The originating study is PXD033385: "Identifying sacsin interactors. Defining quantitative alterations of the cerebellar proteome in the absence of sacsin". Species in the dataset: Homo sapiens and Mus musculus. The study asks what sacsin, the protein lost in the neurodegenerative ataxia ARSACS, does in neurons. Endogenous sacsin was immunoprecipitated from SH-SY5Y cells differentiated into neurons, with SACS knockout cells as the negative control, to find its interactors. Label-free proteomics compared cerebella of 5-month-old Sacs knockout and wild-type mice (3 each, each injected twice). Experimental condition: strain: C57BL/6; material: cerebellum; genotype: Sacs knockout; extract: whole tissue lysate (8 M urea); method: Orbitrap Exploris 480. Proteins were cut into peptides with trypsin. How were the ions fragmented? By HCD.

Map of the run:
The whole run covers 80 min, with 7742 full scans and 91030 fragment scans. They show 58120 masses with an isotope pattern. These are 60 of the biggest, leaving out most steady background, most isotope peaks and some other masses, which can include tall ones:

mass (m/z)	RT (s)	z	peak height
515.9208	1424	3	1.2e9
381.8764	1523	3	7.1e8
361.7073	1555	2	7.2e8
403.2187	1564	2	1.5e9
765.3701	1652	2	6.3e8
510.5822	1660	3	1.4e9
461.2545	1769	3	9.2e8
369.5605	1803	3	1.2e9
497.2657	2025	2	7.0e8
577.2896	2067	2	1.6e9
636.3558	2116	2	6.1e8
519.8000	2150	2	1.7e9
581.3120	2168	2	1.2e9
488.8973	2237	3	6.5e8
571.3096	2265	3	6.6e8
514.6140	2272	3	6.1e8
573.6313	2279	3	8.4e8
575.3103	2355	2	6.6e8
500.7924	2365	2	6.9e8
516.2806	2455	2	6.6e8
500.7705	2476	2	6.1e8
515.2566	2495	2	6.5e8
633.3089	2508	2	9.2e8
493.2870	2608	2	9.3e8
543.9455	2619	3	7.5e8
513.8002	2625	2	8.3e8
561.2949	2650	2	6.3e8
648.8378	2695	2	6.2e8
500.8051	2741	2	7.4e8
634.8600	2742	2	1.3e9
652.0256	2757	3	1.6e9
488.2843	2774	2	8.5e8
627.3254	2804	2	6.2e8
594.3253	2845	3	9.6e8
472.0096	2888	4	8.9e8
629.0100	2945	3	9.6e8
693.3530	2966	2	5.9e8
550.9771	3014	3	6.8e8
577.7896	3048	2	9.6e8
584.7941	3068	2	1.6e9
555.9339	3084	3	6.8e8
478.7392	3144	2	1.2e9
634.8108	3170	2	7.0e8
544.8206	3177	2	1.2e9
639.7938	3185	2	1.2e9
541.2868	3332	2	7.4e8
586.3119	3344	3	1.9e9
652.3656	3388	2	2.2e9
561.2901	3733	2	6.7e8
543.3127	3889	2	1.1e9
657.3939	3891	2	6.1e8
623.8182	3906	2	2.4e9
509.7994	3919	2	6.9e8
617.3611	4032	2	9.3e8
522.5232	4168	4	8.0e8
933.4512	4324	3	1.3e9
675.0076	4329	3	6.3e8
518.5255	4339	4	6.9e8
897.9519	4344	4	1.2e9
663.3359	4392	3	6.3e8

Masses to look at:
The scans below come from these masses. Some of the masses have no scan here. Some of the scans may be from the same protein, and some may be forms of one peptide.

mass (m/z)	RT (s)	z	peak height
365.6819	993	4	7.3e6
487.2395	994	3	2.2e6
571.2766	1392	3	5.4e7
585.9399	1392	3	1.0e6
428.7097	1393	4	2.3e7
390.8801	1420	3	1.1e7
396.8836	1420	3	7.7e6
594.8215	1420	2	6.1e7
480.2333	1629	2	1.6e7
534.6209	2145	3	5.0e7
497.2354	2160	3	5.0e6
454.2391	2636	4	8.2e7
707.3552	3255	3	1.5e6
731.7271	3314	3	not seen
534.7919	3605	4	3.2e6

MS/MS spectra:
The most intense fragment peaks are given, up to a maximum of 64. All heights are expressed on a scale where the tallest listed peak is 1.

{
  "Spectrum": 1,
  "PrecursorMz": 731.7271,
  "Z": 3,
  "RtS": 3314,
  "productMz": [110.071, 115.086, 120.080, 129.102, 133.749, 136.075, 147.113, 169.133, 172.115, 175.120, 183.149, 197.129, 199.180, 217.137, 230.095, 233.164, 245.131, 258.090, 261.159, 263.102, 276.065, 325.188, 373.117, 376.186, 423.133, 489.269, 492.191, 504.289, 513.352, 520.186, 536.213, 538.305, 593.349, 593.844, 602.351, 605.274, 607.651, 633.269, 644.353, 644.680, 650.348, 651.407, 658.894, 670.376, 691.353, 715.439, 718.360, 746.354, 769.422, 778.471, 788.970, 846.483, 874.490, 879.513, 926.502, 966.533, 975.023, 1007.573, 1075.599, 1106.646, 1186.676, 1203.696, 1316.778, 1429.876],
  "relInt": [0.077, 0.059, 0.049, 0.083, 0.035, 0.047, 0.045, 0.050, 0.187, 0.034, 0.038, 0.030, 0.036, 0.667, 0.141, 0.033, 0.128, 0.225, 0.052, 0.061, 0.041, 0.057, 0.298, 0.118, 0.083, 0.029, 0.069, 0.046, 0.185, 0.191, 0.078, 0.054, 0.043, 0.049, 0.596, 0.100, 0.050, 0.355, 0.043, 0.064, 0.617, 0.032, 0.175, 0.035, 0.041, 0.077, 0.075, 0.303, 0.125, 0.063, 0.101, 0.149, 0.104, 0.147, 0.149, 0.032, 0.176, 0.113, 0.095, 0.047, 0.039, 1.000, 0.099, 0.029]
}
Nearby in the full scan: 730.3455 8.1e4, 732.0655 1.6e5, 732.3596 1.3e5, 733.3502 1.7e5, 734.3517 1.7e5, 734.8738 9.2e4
Leading candidate: MIPC(cam)DFLIPVQTQHPIRK 99%
Assigned peaks: 110.071: H immonium, 120.080: F immonium, 129.102: y1-H2O, 147.113: y1, 169.133: internal-PV-CO, 197.129: internal-PV, 217.137: a2, 230.095: internal-PC(cam)-CO, 233.164: internal-FL-CO, 245.131: b2, 258.090: internal-PC(cam), 261.159: internal-FL, 263.102: internal-DF, 276.065: internal-C(cam)D, 325.188: internal-PVQ, 373.117: internal-PC(cam)D, 376.186: internal-DFL, 423.133: internal-C(cam)DF, 489.269: internal-DFLI, 504.289: y8++, 513.352: y4, 520.186: internal-PC(cam)DF, 593.349: y10-H2O++, 593.844: y10-NH3++, 602.351: y10++, 633.269: internal-PC(cam)DFL, 650.348: y16+++, 658.894: y11++, 691.353: internal-PVQTQH, 715.439: y12++, 746.354: internal-PC(cam)DFLI, 778.471: y6, 788.970: y13++, 846.483: y14++, 879.513: y7, 926.502: y15++, 975.023: y16++, 1007.573: y8, 1106.646: y9, 1186.676: y10-NH3, 1203.696: y10, 1316.778: y11, 1429.876: y12

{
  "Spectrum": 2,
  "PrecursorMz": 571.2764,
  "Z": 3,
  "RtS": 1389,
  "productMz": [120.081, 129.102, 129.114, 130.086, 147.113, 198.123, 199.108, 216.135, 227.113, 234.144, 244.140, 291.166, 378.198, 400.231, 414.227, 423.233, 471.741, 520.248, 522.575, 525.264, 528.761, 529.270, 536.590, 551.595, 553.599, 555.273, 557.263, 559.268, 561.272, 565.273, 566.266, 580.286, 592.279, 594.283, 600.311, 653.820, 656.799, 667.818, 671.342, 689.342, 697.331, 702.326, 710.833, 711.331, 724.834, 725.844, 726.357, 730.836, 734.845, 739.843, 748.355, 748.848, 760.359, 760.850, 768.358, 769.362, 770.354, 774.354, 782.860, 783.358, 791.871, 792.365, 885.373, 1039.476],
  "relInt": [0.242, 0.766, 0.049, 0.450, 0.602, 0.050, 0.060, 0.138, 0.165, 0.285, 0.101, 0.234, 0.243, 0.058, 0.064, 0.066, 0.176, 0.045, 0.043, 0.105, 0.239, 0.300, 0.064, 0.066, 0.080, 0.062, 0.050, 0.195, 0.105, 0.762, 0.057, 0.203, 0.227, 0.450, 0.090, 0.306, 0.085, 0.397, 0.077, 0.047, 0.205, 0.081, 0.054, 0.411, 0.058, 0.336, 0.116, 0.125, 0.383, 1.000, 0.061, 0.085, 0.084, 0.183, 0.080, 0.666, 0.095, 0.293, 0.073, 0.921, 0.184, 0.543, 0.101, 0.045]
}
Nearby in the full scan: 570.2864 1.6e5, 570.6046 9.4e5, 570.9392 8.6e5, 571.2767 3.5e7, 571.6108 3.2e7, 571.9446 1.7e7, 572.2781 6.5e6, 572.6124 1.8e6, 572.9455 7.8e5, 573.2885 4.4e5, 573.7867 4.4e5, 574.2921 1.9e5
Leading candidate: SRGVEAARDNMFSGSK 99%
Assigned peaks: 120.081: F immonium, 129.102: y1-H2O, 129.114: R immonium, 130.086: y1-NH3, 147.113: y1, 216.135: y2-H2O, 227.113: b2-NH3, 234.144: y2, 244.140: b2, 291.166: y3, 378.198: y4, 400.231: b4, 414.227: b8++, 471.741: b9++, 520.248: b10-NH3++, 525.264: y5, 528.761: b10++, 529.270: b5, 565.273: precursor-H2O+++, 592.279: y11++, 594.283: b11++, 600.311: b6, 656.799: y12++, 667.818: b12++, 671.342: b7, 697.331: y13-H2O++, 702.326: b13-H2O++, 711.331: b13++, 725.844: y14-H2O++, 730.836: b14-H2O++, 734.845: y14++, 739.843: b14++, 770.354: y7, 774.354: b15-H2O++, 783.358: b15++, 885.373: y8

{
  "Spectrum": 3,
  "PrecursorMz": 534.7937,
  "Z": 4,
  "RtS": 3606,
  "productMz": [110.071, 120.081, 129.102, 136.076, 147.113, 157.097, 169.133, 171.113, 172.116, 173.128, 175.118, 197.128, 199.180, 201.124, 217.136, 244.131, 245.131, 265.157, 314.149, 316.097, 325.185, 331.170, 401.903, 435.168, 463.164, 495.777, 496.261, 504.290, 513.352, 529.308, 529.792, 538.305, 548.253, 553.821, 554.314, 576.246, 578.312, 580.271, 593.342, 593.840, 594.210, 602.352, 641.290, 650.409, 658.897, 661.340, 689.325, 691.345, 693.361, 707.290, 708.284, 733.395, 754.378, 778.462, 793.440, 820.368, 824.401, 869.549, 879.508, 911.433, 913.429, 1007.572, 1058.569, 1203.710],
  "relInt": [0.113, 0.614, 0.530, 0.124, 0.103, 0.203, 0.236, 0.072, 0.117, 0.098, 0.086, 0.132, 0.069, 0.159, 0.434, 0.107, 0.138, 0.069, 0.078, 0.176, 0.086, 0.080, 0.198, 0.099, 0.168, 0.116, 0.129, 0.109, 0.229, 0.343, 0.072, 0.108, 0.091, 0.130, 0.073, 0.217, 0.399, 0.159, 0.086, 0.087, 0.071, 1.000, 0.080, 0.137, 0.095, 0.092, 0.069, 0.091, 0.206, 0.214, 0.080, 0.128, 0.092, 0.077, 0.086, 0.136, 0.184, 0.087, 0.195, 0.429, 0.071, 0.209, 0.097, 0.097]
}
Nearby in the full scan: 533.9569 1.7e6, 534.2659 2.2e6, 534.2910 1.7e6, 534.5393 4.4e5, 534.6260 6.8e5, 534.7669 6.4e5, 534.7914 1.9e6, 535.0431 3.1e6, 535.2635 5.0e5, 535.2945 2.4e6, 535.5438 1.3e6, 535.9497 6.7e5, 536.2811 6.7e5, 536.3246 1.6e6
Relative to scan 1, this peptide measures about 57.01 Da lighter. Recurring here: scan 1's y4, y6, y7, y8, y8++, y10, y10++ and y11++.
Leading candidate: MIPCDFLIPVQTQHPIRK 99%
Assigned peaks: 110.071: H immonium, 120.081: F immonium, 129.102: y1-H2O, 147.113: y1, 169.133: internal-PV-CO, 197.128: internal-PV, 217.136: a2, 245.131: b2, 316.097: internal-PCD, 325.185: internal-PVQ, 401.903: y10+++, 463.164: internal-PCDF, 495.777: y8-NH3++, 504.290: y8++, 513.352: y4, 553.821: y9++, 576.246: internal-PCDFL, 593.342: y10-H2O++, 593.840: y10-NH3++, 602.352: y10++, 650.409: y5, 658.897: y11++, 707.290: b6, 778.462: y6, 820.368: b7, 879.508: y7, 1007.572: y8, 1203.710: y10

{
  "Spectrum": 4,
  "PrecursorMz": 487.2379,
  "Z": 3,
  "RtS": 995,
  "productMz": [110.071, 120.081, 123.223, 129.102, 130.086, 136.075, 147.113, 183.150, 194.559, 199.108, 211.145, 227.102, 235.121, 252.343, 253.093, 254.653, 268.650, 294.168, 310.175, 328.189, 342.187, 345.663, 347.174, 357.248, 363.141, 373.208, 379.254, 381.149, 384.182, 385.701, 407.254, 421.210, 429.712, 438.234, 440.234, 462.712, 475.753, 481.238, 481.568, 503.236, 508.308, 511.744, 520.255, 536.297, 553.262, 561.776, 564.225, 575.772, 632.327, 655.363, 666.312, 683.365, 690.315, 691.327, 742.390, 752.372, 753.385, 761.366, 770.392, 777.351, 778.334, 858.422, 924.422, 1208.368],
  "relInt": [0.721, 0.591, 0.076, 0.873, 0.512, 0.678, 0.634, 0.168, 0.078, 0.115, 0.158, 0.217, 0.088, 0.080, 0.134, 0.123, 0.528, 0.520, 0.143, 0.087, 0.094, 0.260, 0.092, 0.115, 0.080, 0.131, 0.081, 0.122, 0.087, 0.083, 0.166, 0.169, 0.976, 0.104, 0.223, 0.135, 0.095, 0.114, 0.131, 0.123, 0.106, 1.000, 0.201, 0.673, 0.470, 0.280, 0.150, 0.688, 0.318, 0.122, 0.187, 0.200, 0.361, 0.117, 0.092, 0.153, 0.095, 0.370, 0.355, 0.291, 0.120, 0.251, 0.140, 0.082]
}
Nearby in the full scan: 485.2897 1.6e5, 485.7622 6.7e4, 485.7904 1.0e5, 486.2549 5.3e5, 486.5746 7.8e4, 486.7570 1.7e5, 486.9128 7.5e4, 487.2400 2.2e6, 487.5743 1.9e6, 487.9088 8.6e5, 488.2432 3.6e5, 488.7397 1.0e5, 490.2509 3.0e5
Leading candidate: RHLEFSHDQYK 99%
Assigned peaks: 110.071: H immonium, 120.081: F immonium, 129.102: y1-H2O, 130.086: y1-NH3, 136.075: Y immonium, 147.113: y1, 253.093: internal-HD, 268.650: b4++, 294.168: b2, 310.175: y2, 342.187: b5++, 345.663: y5++, 379.254: a3, 381.149: internal-HDQ, 385.701: b6++, 407.254: b3, 421.210: y3-NH3, 438.234: y3, 462.712: y7++, 481.238: precursor-H2O+++, 481.568: precursor-NH3+++, 503.236: b8-NH3++, 511.744: b8++, 536.297: b4, 553.262: y4, 575.772: b9++, 655.363: a5, 683.365: b5, 690.315: y5, 770.392: b6, 777.351: y6, 924.422: y7
Looks chimeric with: LPEGTTPEK/2 at m/z 486.26, with 211.145: b2, 373.208: y3, 632.327: y6, 761.366: y7, 858.422: y8

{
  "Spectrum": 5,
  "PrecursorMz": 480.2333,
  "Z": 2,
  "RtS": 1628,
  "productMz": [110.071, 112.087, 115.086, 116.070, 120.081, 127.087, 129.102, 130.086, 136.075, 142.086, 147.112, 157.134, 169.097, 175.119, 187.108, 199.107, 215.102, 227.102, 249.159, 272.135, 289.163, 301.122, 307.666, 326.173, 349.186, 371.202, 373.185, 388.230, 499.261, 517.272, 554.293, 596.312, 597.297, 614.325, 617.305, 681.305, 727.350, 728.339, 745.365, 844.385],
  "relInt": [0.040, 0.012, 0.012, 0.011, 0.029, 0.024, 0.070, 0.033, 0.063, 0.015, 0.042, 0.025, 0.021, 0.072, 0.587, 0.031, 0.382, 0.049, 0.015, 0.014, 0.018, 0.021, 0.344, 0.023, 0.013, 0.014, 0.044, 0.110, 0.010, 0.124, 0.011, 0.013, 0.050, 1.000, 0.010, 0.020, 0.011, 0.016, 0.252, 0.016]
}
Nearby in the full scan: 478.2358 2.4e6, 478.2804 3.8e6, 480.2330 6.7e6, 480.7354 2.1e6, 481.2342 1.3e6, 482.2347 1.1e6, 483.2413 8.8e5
Leading candidate: DVMPEVNR 99%
Assigned peaks: 112.087: R-NH3 immonium, 175.119: y1, 187.108: a2, 199.107: internal-PE-CO, 215.102: b2, 227.102: internal-PE, 272.135: y2-NH3, 289.163: y2, 307.666: y5++, 326.173: internal-PEV, 371.202: y3-NH3, 373.185: y6++, 388.230: y3, 499.261: y4-H2O, 517.272: y4, 596.312: y5-H2O, 597.297: y5-NH3, 614.325: y5, 727.350: y6-H2O, 728.339: y6-NH3, 745.365: y6

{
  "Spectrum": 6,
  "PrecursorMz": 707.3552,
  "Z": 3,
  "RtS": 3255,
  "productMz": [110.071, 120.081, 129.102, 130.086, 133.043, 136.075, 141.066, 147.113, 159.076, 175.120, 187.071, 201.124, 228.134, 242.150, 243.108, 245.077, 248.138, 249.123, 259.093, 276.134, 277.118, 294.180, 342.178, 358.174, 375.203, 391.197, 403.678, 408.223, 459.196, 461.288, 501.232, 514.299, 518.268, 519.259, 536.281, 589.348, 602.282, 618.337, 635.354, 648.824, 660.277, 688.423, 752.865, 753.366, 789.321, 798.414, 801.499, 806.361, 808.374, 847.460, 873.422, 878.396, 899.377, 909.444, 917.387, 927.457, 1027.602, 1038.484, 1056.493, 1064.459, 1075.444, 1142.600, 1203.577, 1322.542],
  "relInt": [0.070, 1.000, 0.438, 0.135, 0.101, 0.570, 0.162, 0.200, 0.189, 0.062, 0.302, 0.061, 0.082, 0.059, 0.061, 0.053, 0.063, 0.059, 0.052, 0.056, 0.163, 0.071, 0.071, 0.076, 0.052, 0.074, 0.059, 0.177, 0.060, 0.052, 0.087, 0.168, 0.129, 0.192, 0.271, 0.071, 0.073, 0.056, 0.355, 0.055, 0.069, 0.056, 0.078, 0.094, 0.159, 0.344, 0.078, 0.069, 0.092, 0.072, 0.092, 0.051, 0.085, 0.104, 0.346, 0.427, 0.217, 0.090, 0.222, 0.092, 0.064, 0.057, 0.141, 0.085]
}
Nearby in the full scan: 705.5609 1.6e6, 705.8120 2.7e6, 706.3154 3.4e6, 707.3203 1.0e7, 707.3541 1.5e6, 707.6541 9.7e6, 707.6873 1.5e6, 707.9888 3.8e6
Leading candidate: QFVLQC(cam)DSDPELVQWKK 99%
Assigned peaks: 120.081: F immonium, 129.102: y1-H2O, 130.086: y1-NH3, 133.043: C(cam) immonium, 147.113: y1, 248.138: a2, 276.134: b2, 358.174: b3-NH3, 375.203: b3, 461.288: y3, 514.299: y8++, 589.348: y4, 688.423: y5, 752.865: y12++, 753.366: y12++ 13C, 801.499: y6, 808.374: y13-NH3++, 873.422: y14++, 1027.602: y8, 1075.444: b9-H2O, 1142.600: y9
Looks chimeric with: ADETKDEQFEEYVQNFK/3 at m/z 707.32, with 187.071: b2, 294.180: y2, 408.223: y3, 536.281: y4, 635.354: y5, 789.321: b7, 798.414: y6, 917.387: b8, 927.457: y7, 1056.493: y8, 1064.459: b9, 1322.542: b11

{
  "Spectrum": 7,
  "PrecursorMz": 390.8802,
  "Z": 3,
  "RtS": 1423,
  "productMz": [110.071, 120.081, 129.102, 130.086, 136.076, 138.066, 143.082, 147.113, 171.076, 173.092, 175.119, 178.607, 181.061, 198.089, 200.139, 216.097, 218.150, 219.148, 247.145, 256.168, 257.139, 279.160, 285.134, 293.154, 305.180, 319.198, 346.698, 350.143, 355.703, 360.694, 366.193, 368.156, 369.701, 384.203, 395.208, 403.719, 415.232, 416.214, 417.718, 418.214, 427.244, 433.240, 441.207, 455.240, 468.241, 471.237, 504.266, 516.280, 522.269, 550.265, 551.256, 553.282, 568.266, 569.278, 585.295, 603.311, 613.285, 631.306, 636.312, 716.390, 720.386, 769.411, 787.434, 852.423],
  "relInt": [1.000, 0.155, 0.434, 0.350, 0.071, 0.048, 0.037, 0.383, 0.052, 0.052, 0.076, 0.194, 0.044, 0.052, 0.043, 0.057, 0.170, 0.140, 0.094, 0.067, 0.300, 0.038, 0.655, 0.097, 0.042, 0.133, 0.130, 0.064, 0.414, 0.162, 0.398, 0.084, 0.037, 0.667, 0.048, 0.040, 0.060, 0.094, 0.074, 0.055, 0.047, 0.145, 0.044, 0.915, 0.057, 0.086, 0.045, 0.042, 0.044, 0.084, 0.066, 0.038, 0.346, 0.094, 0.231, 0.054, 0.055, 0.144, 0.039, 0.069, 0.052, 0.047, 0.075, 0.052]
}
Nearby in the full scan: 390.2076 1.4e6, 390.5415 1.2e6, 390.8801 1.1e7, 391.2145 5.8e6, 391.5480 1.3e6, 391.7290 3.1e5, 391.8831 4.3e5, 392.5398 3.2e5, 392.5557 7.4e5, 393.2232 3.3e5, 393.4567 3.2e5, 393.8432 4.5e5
Leading candidate: HFVALST(-h2o)NTAK 80%; HFVALS(-h2o)TNTAK 10%
Positional isomers that this scan does not fully resolve.
Assigned peaks for the first candidate: 110.071: H immonium, 120.081: F immonium, 129.102: y1-H2O, 130.086: y1-NH3, 143.082: internal-ST(-h2o)-CO, 147.113: y1, 171.076: internal-ST(-h2o), 173.092: internal-TA, 198.089: internal-T(-h2o)N, 200.139: y2-H2O, 216.097: internal-NT, 218.150: y2, 219.148: internal-FV-CO, 247.145: internal-FV, 257.139: a2, 285.134: b2, 293.154: y6-H2O++, 319.198: y3, 360.694: b7-H2O++, 366.193: b3-H2O, 369.701: b7++, 384.203: b3, 415.232: y4-H2O, 416.214: y4-NH3, 417.718: b8-H2O++, 427.244: a4, 433.240: y4, 455.240: b4, 468.241: b9-H2O++, 516.280: y5, 585.295: y6-H2O, 603.311: y6, 716.390: y7, 720.386: b7-H2O, 787.434: y8

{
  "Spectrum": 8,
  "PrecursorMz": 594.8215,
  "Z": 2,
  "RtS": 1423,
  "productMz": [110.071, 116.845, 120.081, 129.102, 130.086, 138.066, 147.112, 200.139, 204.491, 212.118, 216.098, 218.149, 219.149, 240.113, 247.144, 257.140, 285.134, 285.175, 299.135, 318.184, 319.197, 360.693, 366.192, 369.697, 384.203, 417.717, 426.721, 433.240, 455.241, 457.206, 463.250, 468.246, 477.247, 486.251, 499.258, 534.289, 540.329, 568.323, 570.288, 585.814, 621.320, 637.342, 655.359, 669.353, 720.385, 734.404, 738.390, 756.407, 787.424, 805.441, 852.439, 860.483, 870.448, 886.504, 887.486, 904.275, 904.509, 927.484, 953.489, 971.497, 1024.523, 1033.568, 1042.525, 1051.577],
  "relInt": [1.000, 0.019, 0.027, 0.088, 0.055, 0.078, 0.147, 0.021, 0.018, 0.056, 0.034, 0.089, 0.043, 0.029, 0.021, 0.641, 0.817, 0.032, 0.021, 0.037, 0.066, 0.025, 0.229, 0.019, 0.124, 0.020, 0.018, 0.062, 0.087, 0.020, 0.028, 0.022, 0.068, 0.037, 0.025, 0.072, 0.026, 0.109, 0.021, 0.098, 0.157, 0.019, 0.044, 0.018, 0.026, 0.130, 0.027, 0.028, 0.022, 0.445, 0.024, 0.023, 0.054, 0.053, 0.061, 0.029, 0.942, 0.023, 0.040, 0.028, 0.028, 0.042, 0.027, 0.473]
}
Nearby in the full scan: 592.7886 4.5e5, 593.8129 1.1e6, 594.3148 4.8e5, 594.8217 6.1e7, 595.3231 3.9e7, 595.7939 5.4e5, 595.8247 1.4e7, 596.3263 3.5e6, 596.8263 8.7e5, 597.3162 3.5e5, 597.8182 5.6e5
Leading candidate: HFVALSTNTAK 99%
Assigned peaks: 110.071: H immonium, 120.081: F immonium, 129.102: y1-H2O, 130.086: y1-NH3, 147.112: y1, 200.139: y2-H2O, 216.098: internal-TN, 218.149: y2, 219.149: internal-FV-CO, 247.144: internal-FV, 257.140: a2, 285.134: b2, 318.184: internal-FVA, 319.197: y3, 366.192: b3-H2O, 369.697: b7-H2O++, 384.203: b3, 426.721: b8-H2O++, 433.240: y4, 455.241: b4, 477.247: b9-H2O++, 486.251: b9++, 534.289: y5, 540.329: a5, 568.323: b5, 585.814: precursor-H2O++, 621.320: y6, 637.342: b6-H2O, 655.359: b6, 734.404: y7, 738.390: b7-H2O, 756.407: b7, 787.424: y8-H2O, 805.441: y8, 852.439: b8-H2O, 870.448: b8, 886.504: y9-H2O, 887.486: y9-NH3, 904.509: y9, 953.489: b9-H2O, 971.497: b9, 1024.523: b10-H2O, 1033.568: y10-H2O, 1042.525: b10, 1051.577: y10

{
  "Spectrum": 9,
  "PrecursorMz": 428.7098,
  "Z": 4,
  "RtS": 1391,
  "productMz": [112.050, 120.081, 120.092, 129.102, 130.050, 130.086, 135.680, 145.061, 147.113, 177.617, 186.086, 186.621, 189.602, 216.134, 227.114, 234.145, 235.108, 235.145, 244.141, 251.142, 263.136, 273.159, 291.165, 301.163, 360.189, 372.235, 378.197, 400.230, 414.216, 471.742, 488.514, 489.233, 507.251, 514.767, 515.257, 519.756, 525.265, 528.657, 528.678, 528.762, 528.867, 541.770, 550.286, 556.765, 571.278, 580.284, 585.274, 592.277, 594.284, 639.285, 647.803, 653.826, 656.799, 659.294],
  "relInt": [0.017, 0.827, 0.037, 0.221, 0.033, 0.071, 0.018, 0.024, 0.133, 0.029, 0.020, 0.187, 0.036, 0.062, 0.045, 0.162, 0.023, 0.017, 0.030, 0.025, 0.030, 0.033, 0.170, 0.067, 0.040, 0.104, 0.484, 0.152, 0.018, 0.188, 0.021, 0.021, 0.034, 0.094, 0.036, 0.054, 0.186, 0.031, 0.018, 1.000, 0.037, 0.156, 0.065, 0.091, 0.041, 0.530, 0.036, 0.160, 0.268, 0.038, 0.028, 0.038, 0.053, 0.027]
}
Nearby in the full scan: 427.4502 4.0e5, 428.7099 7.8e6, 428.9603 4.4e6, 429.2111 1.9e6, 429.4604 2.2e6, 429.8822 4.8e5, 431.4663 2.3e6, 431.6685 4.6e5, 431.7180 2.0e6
Same neutral mass as scan 2, in a different charge state and at about the same time. Shared peaks include scan 2's b11++, y1, y2, y3, y4, y5, y11++ and y12++.
Leading candidate: SRGVEAARDNMFSGSK 99%
Assigned peaks: 120.081: F immonium, 129.102: y1-H2O, 130.086: y1-NH3, 145.061: internal-SG, 147.113: y1, 189.602: y4++, 216.134: y2-H2O, 227.114: b2-NH3, 234.145: y2, 235.108: internal-FS, 244.141: b2, 263.136: y5++, 273.159: y3-H2O, 291.165: y3, 301.163: b3, 360.189: y4-H2O, 372.235: a4, 378.197: y4, 400.230: b4, 471.742: b9++, 507.251: y5-H2O, 519.756: b10-H2O++, 525.265: y5, 528.762: b10++, 556.765: y10++, 571.278: precursor+++, 585.274: b11-H2O++, 592.277: y11++, 594.284: b11++, 639.285: y6-NH3, 647.803: y12-H2O++, 656.799: y12++

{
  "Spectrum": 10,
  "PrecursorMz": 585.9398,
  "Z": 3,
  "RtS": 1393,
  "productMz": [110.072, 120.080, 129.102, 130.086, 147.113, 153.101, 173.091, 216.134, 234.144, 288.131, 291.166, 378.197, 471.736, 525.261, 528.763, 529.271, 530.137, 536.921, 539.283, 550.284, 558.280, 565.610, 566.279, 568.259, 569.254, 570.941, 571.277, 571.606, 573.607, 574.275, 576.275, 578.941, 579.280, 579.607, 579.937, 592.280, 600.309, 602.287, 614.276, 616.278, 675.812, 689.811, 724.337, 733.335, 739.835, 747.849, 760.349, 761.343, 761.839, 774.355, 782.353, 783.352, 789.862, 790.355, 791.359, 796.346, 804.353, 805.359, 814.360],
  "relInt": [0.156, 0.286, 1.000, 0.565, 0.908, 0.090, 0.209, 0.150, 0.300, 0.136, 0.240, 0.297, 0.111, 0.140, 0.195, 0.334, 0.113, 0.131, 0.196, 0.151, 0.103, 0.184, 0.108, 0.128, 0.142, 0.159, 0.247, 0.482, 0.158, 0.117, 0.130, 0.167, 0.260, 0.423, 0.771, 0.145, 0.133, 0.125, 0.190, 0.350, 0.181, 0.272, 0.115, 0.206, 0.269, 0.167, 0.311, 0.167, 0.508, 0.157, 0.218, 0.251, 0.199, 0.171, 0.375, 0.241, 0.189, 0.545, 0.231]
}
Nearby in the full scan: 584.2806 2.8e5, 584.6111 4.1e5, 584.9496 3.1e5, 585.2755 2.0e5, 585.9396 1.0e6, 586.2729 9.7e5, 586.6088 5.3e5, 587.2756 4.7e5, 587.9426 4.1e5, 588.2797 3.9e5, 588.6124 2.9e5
Relative to scan 9, this peptide measures about 43.99 Da heavier. Recurring here: that scan's b9++, b10++, y1, y2 and y3. Moved by the same mass, divided by the ion's charge: that scan's y11++ to 614.276.
Leading candidate: SRGVEAARDNM(ox)FS(fo)GSK 70%
Assigned peaks: 120.080: F immonium, 129.102: y1-H2O, 130.086: y1-NH3, 147.113: y1, 216.134: y2-H2O, 234.144: y2, 291.166: y3, 471.736: b9++, 528.763: b10++, 529.271: b5, 579.937: precursor-H2O+++, 600.309: b6, 602.287: b11++, 614.276: y11++, 675.812: b12++, 733.335: b13++, 747.849: y14-H2O++, 761.839: b14++, 796.346: b15-H2O++, 805.359: b15++

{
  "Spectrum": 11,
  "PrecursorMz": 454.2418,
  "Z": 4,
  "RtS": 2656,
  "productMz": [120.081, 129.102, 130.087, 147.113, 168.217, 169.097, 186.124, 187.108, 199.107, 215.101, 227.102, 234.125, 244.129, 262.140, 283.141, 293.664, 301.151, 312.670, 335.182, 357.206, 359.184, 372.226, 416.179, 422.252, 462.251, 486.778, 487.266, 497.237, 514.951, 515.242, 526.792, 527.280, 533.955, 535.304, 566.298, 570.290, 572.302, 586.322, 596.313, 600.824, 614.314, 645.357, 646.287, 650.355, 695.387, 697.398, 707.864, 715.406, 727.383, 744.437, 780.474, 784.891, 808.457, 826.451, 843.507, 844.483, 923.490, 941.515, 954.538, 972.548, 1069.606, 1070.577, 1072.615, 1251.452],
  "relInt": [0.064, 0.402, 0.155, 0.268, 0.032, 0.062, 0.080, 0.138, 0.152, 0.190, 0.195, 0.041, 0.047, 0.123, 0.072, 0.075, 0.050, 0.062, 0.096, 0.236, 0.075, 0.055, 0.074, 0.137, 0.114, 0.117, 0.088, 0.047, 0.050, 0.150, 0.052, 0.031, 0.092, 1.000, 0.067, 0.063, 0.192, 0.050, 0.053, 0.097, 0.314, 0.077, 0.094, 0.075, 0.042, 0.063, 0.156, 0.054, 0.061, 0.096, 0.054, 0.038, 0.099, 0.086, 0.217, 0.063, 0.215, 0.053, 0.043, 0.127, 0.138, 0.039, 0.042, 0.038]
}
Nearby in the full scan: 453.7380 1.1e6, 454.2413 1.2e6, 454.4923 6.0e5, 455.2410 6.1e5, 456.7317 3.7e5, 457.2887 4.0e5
Leading candidate: VDGKDVMPEVNRVLDK 99%
Assigned peaks: 129.102: y1-H2O, 130.087: y1-NH3, 147.113: y1, 186.124: internal-GK, 187.108: a2, 199.107: internal-PE-CO, 215.101: b2, 227.102: internal-PE, 244.129: a3, 262.140: y2, 301.151: internal-DGK, 357.206: y9+++, 416.179: internal-DGKD, 422.252: y7++, 486.778: y8++, 497.237: b5-H2O, 514.951: y13+++, 515.242: b5, 526.792: y9-NH3++, 533.955: y14+++, 535.304: y9++, 572.302: y15+++, 586.322: a6, 596.313: b6-H2O, 600.824: y10++, 614.314: b6, 650.355: y11++, 695.387: internal-PEVNRV, 707.864: y12++, 744.437: y6, 843.507: y7, 954.538: y8-H2O, 972.548: y8, 1069.606: y9

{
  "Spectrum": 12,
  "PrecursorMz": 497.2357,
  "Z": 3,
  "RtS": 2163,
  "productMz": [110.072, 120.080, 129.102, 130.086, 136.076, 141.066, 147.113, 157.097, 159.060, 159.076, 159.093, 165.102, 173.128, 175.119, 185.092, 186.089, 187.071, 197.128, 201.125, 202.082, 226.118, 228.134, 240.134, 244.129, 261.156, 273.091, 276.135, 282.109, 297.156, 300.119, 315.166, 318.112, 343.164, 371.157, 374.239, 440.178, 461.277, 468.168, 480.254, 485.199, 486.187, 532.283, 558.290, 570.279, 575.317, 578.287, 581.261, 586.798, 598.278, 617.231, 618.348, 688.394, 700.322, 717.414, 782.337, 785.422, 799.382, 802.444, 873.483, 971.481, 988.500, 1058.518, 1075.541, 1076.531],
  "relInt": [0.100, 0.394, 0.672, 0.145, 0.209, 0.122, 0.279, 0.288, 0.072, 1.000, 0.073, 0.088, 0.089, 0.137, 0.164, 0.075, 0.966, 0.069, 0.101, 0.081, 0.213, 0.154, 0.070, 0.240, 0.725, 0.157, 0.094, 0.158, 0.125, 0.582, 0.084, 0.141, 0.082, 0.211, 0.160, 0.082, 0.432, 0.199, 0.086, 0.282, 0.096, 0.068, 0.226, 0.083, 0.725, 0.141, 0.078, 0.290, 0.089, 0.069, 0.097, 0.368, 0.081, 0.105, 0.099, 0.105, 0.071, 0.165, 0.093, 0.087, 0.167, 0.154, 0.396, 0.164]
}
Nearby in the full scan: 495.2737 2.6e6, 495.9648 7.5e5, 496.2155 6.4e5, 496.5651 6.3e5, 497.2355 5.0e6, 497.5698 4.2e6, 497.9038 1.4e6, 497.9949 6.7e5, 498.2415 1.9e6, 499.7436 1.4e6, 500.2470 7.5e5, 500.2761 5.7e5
Leading candidate: DAMPSDANLNSINK 99%
Assigned peaks: 129.102: y1-H2O, 130.086: y1-NH3, 147.113: y1, 157.097: internal-PS-CO, 159.076: a2, 173.128: internal-SI-CO, 185.092: internal-PS, 186.089: internal-AN, 187.071: b2, 201.125: internal-SI, 202.082: internal-NS, 228.134: internal-NL, 244.129: y2-NH3, 261.156: y2, 282.109: internal-PSD-H2O, 297.156: internal-LNS-H2O, 300.119: internal-PSD, 315.166: internal-LNS, 318.112: b3, 371.157: internal-PSDA, 374.239: y3, 461.277: y4, 485.199: internal-PSDAN, 558.290: y5-NH3, 575.317: y5, 578.287: y11-NH3++, 586.798: y11++, 617.231: b6, 688.394: y6, 785.422: y7-NH3, 802.444: y7, 873.483: y8, 971.481: y9-NH3, 988.500: y9, 1058.518: y10-NH3, 1075.541: y10

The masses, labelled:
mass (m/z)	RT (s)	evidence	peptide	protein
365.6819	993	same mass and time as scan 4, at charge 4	RHLEFSHDQYK	Nans
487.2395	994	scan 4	RHLEFSHDQYK	Nans
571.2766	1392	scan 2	SRGVEAARDNMFSGSK	Gpi
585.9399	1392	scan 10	SRGVEAARDNM(ox)FS(fo)GSK (uncertain)	Gpi, if the peptide is right
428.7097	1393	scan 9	SRGVEAARDNMFSGSK	Gpi
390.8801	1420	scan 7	HFVALST(-h2o)NTAK (site uncertain)	Gpi
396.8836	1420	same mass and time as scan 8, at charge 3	HFVALSTNTAK	Gpi
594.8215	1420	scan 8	HFVALSTNTAK	Gpi
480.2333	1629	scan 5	DVMPEVNR	Gpi
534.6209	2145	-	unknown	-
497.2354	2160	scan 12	DAMPSDANLNSINK	Ppp3ca
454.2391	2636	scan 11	VDGKDVMPEVNRVLDK	Gpi
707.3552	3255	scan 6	QFVLQC(cam)DSDPELVQWKK	Grk2
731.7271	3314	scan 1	MIPC(cam)DFLIPVQTQHPIRK	Gpi
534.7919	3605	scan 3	MIPCDFLIPVQTQHPIRK	Gpi

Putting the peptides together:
- Scans 1, 2, 3, 5, 7, 8, 9 and 11: 5 peptides of Glucose-6-phosphate isomerase (Gpi, P06745). These scans cover residues 74-89, 113-128, 242-252 and 401-418 of its 558 residues. Scan 10 may belong here too.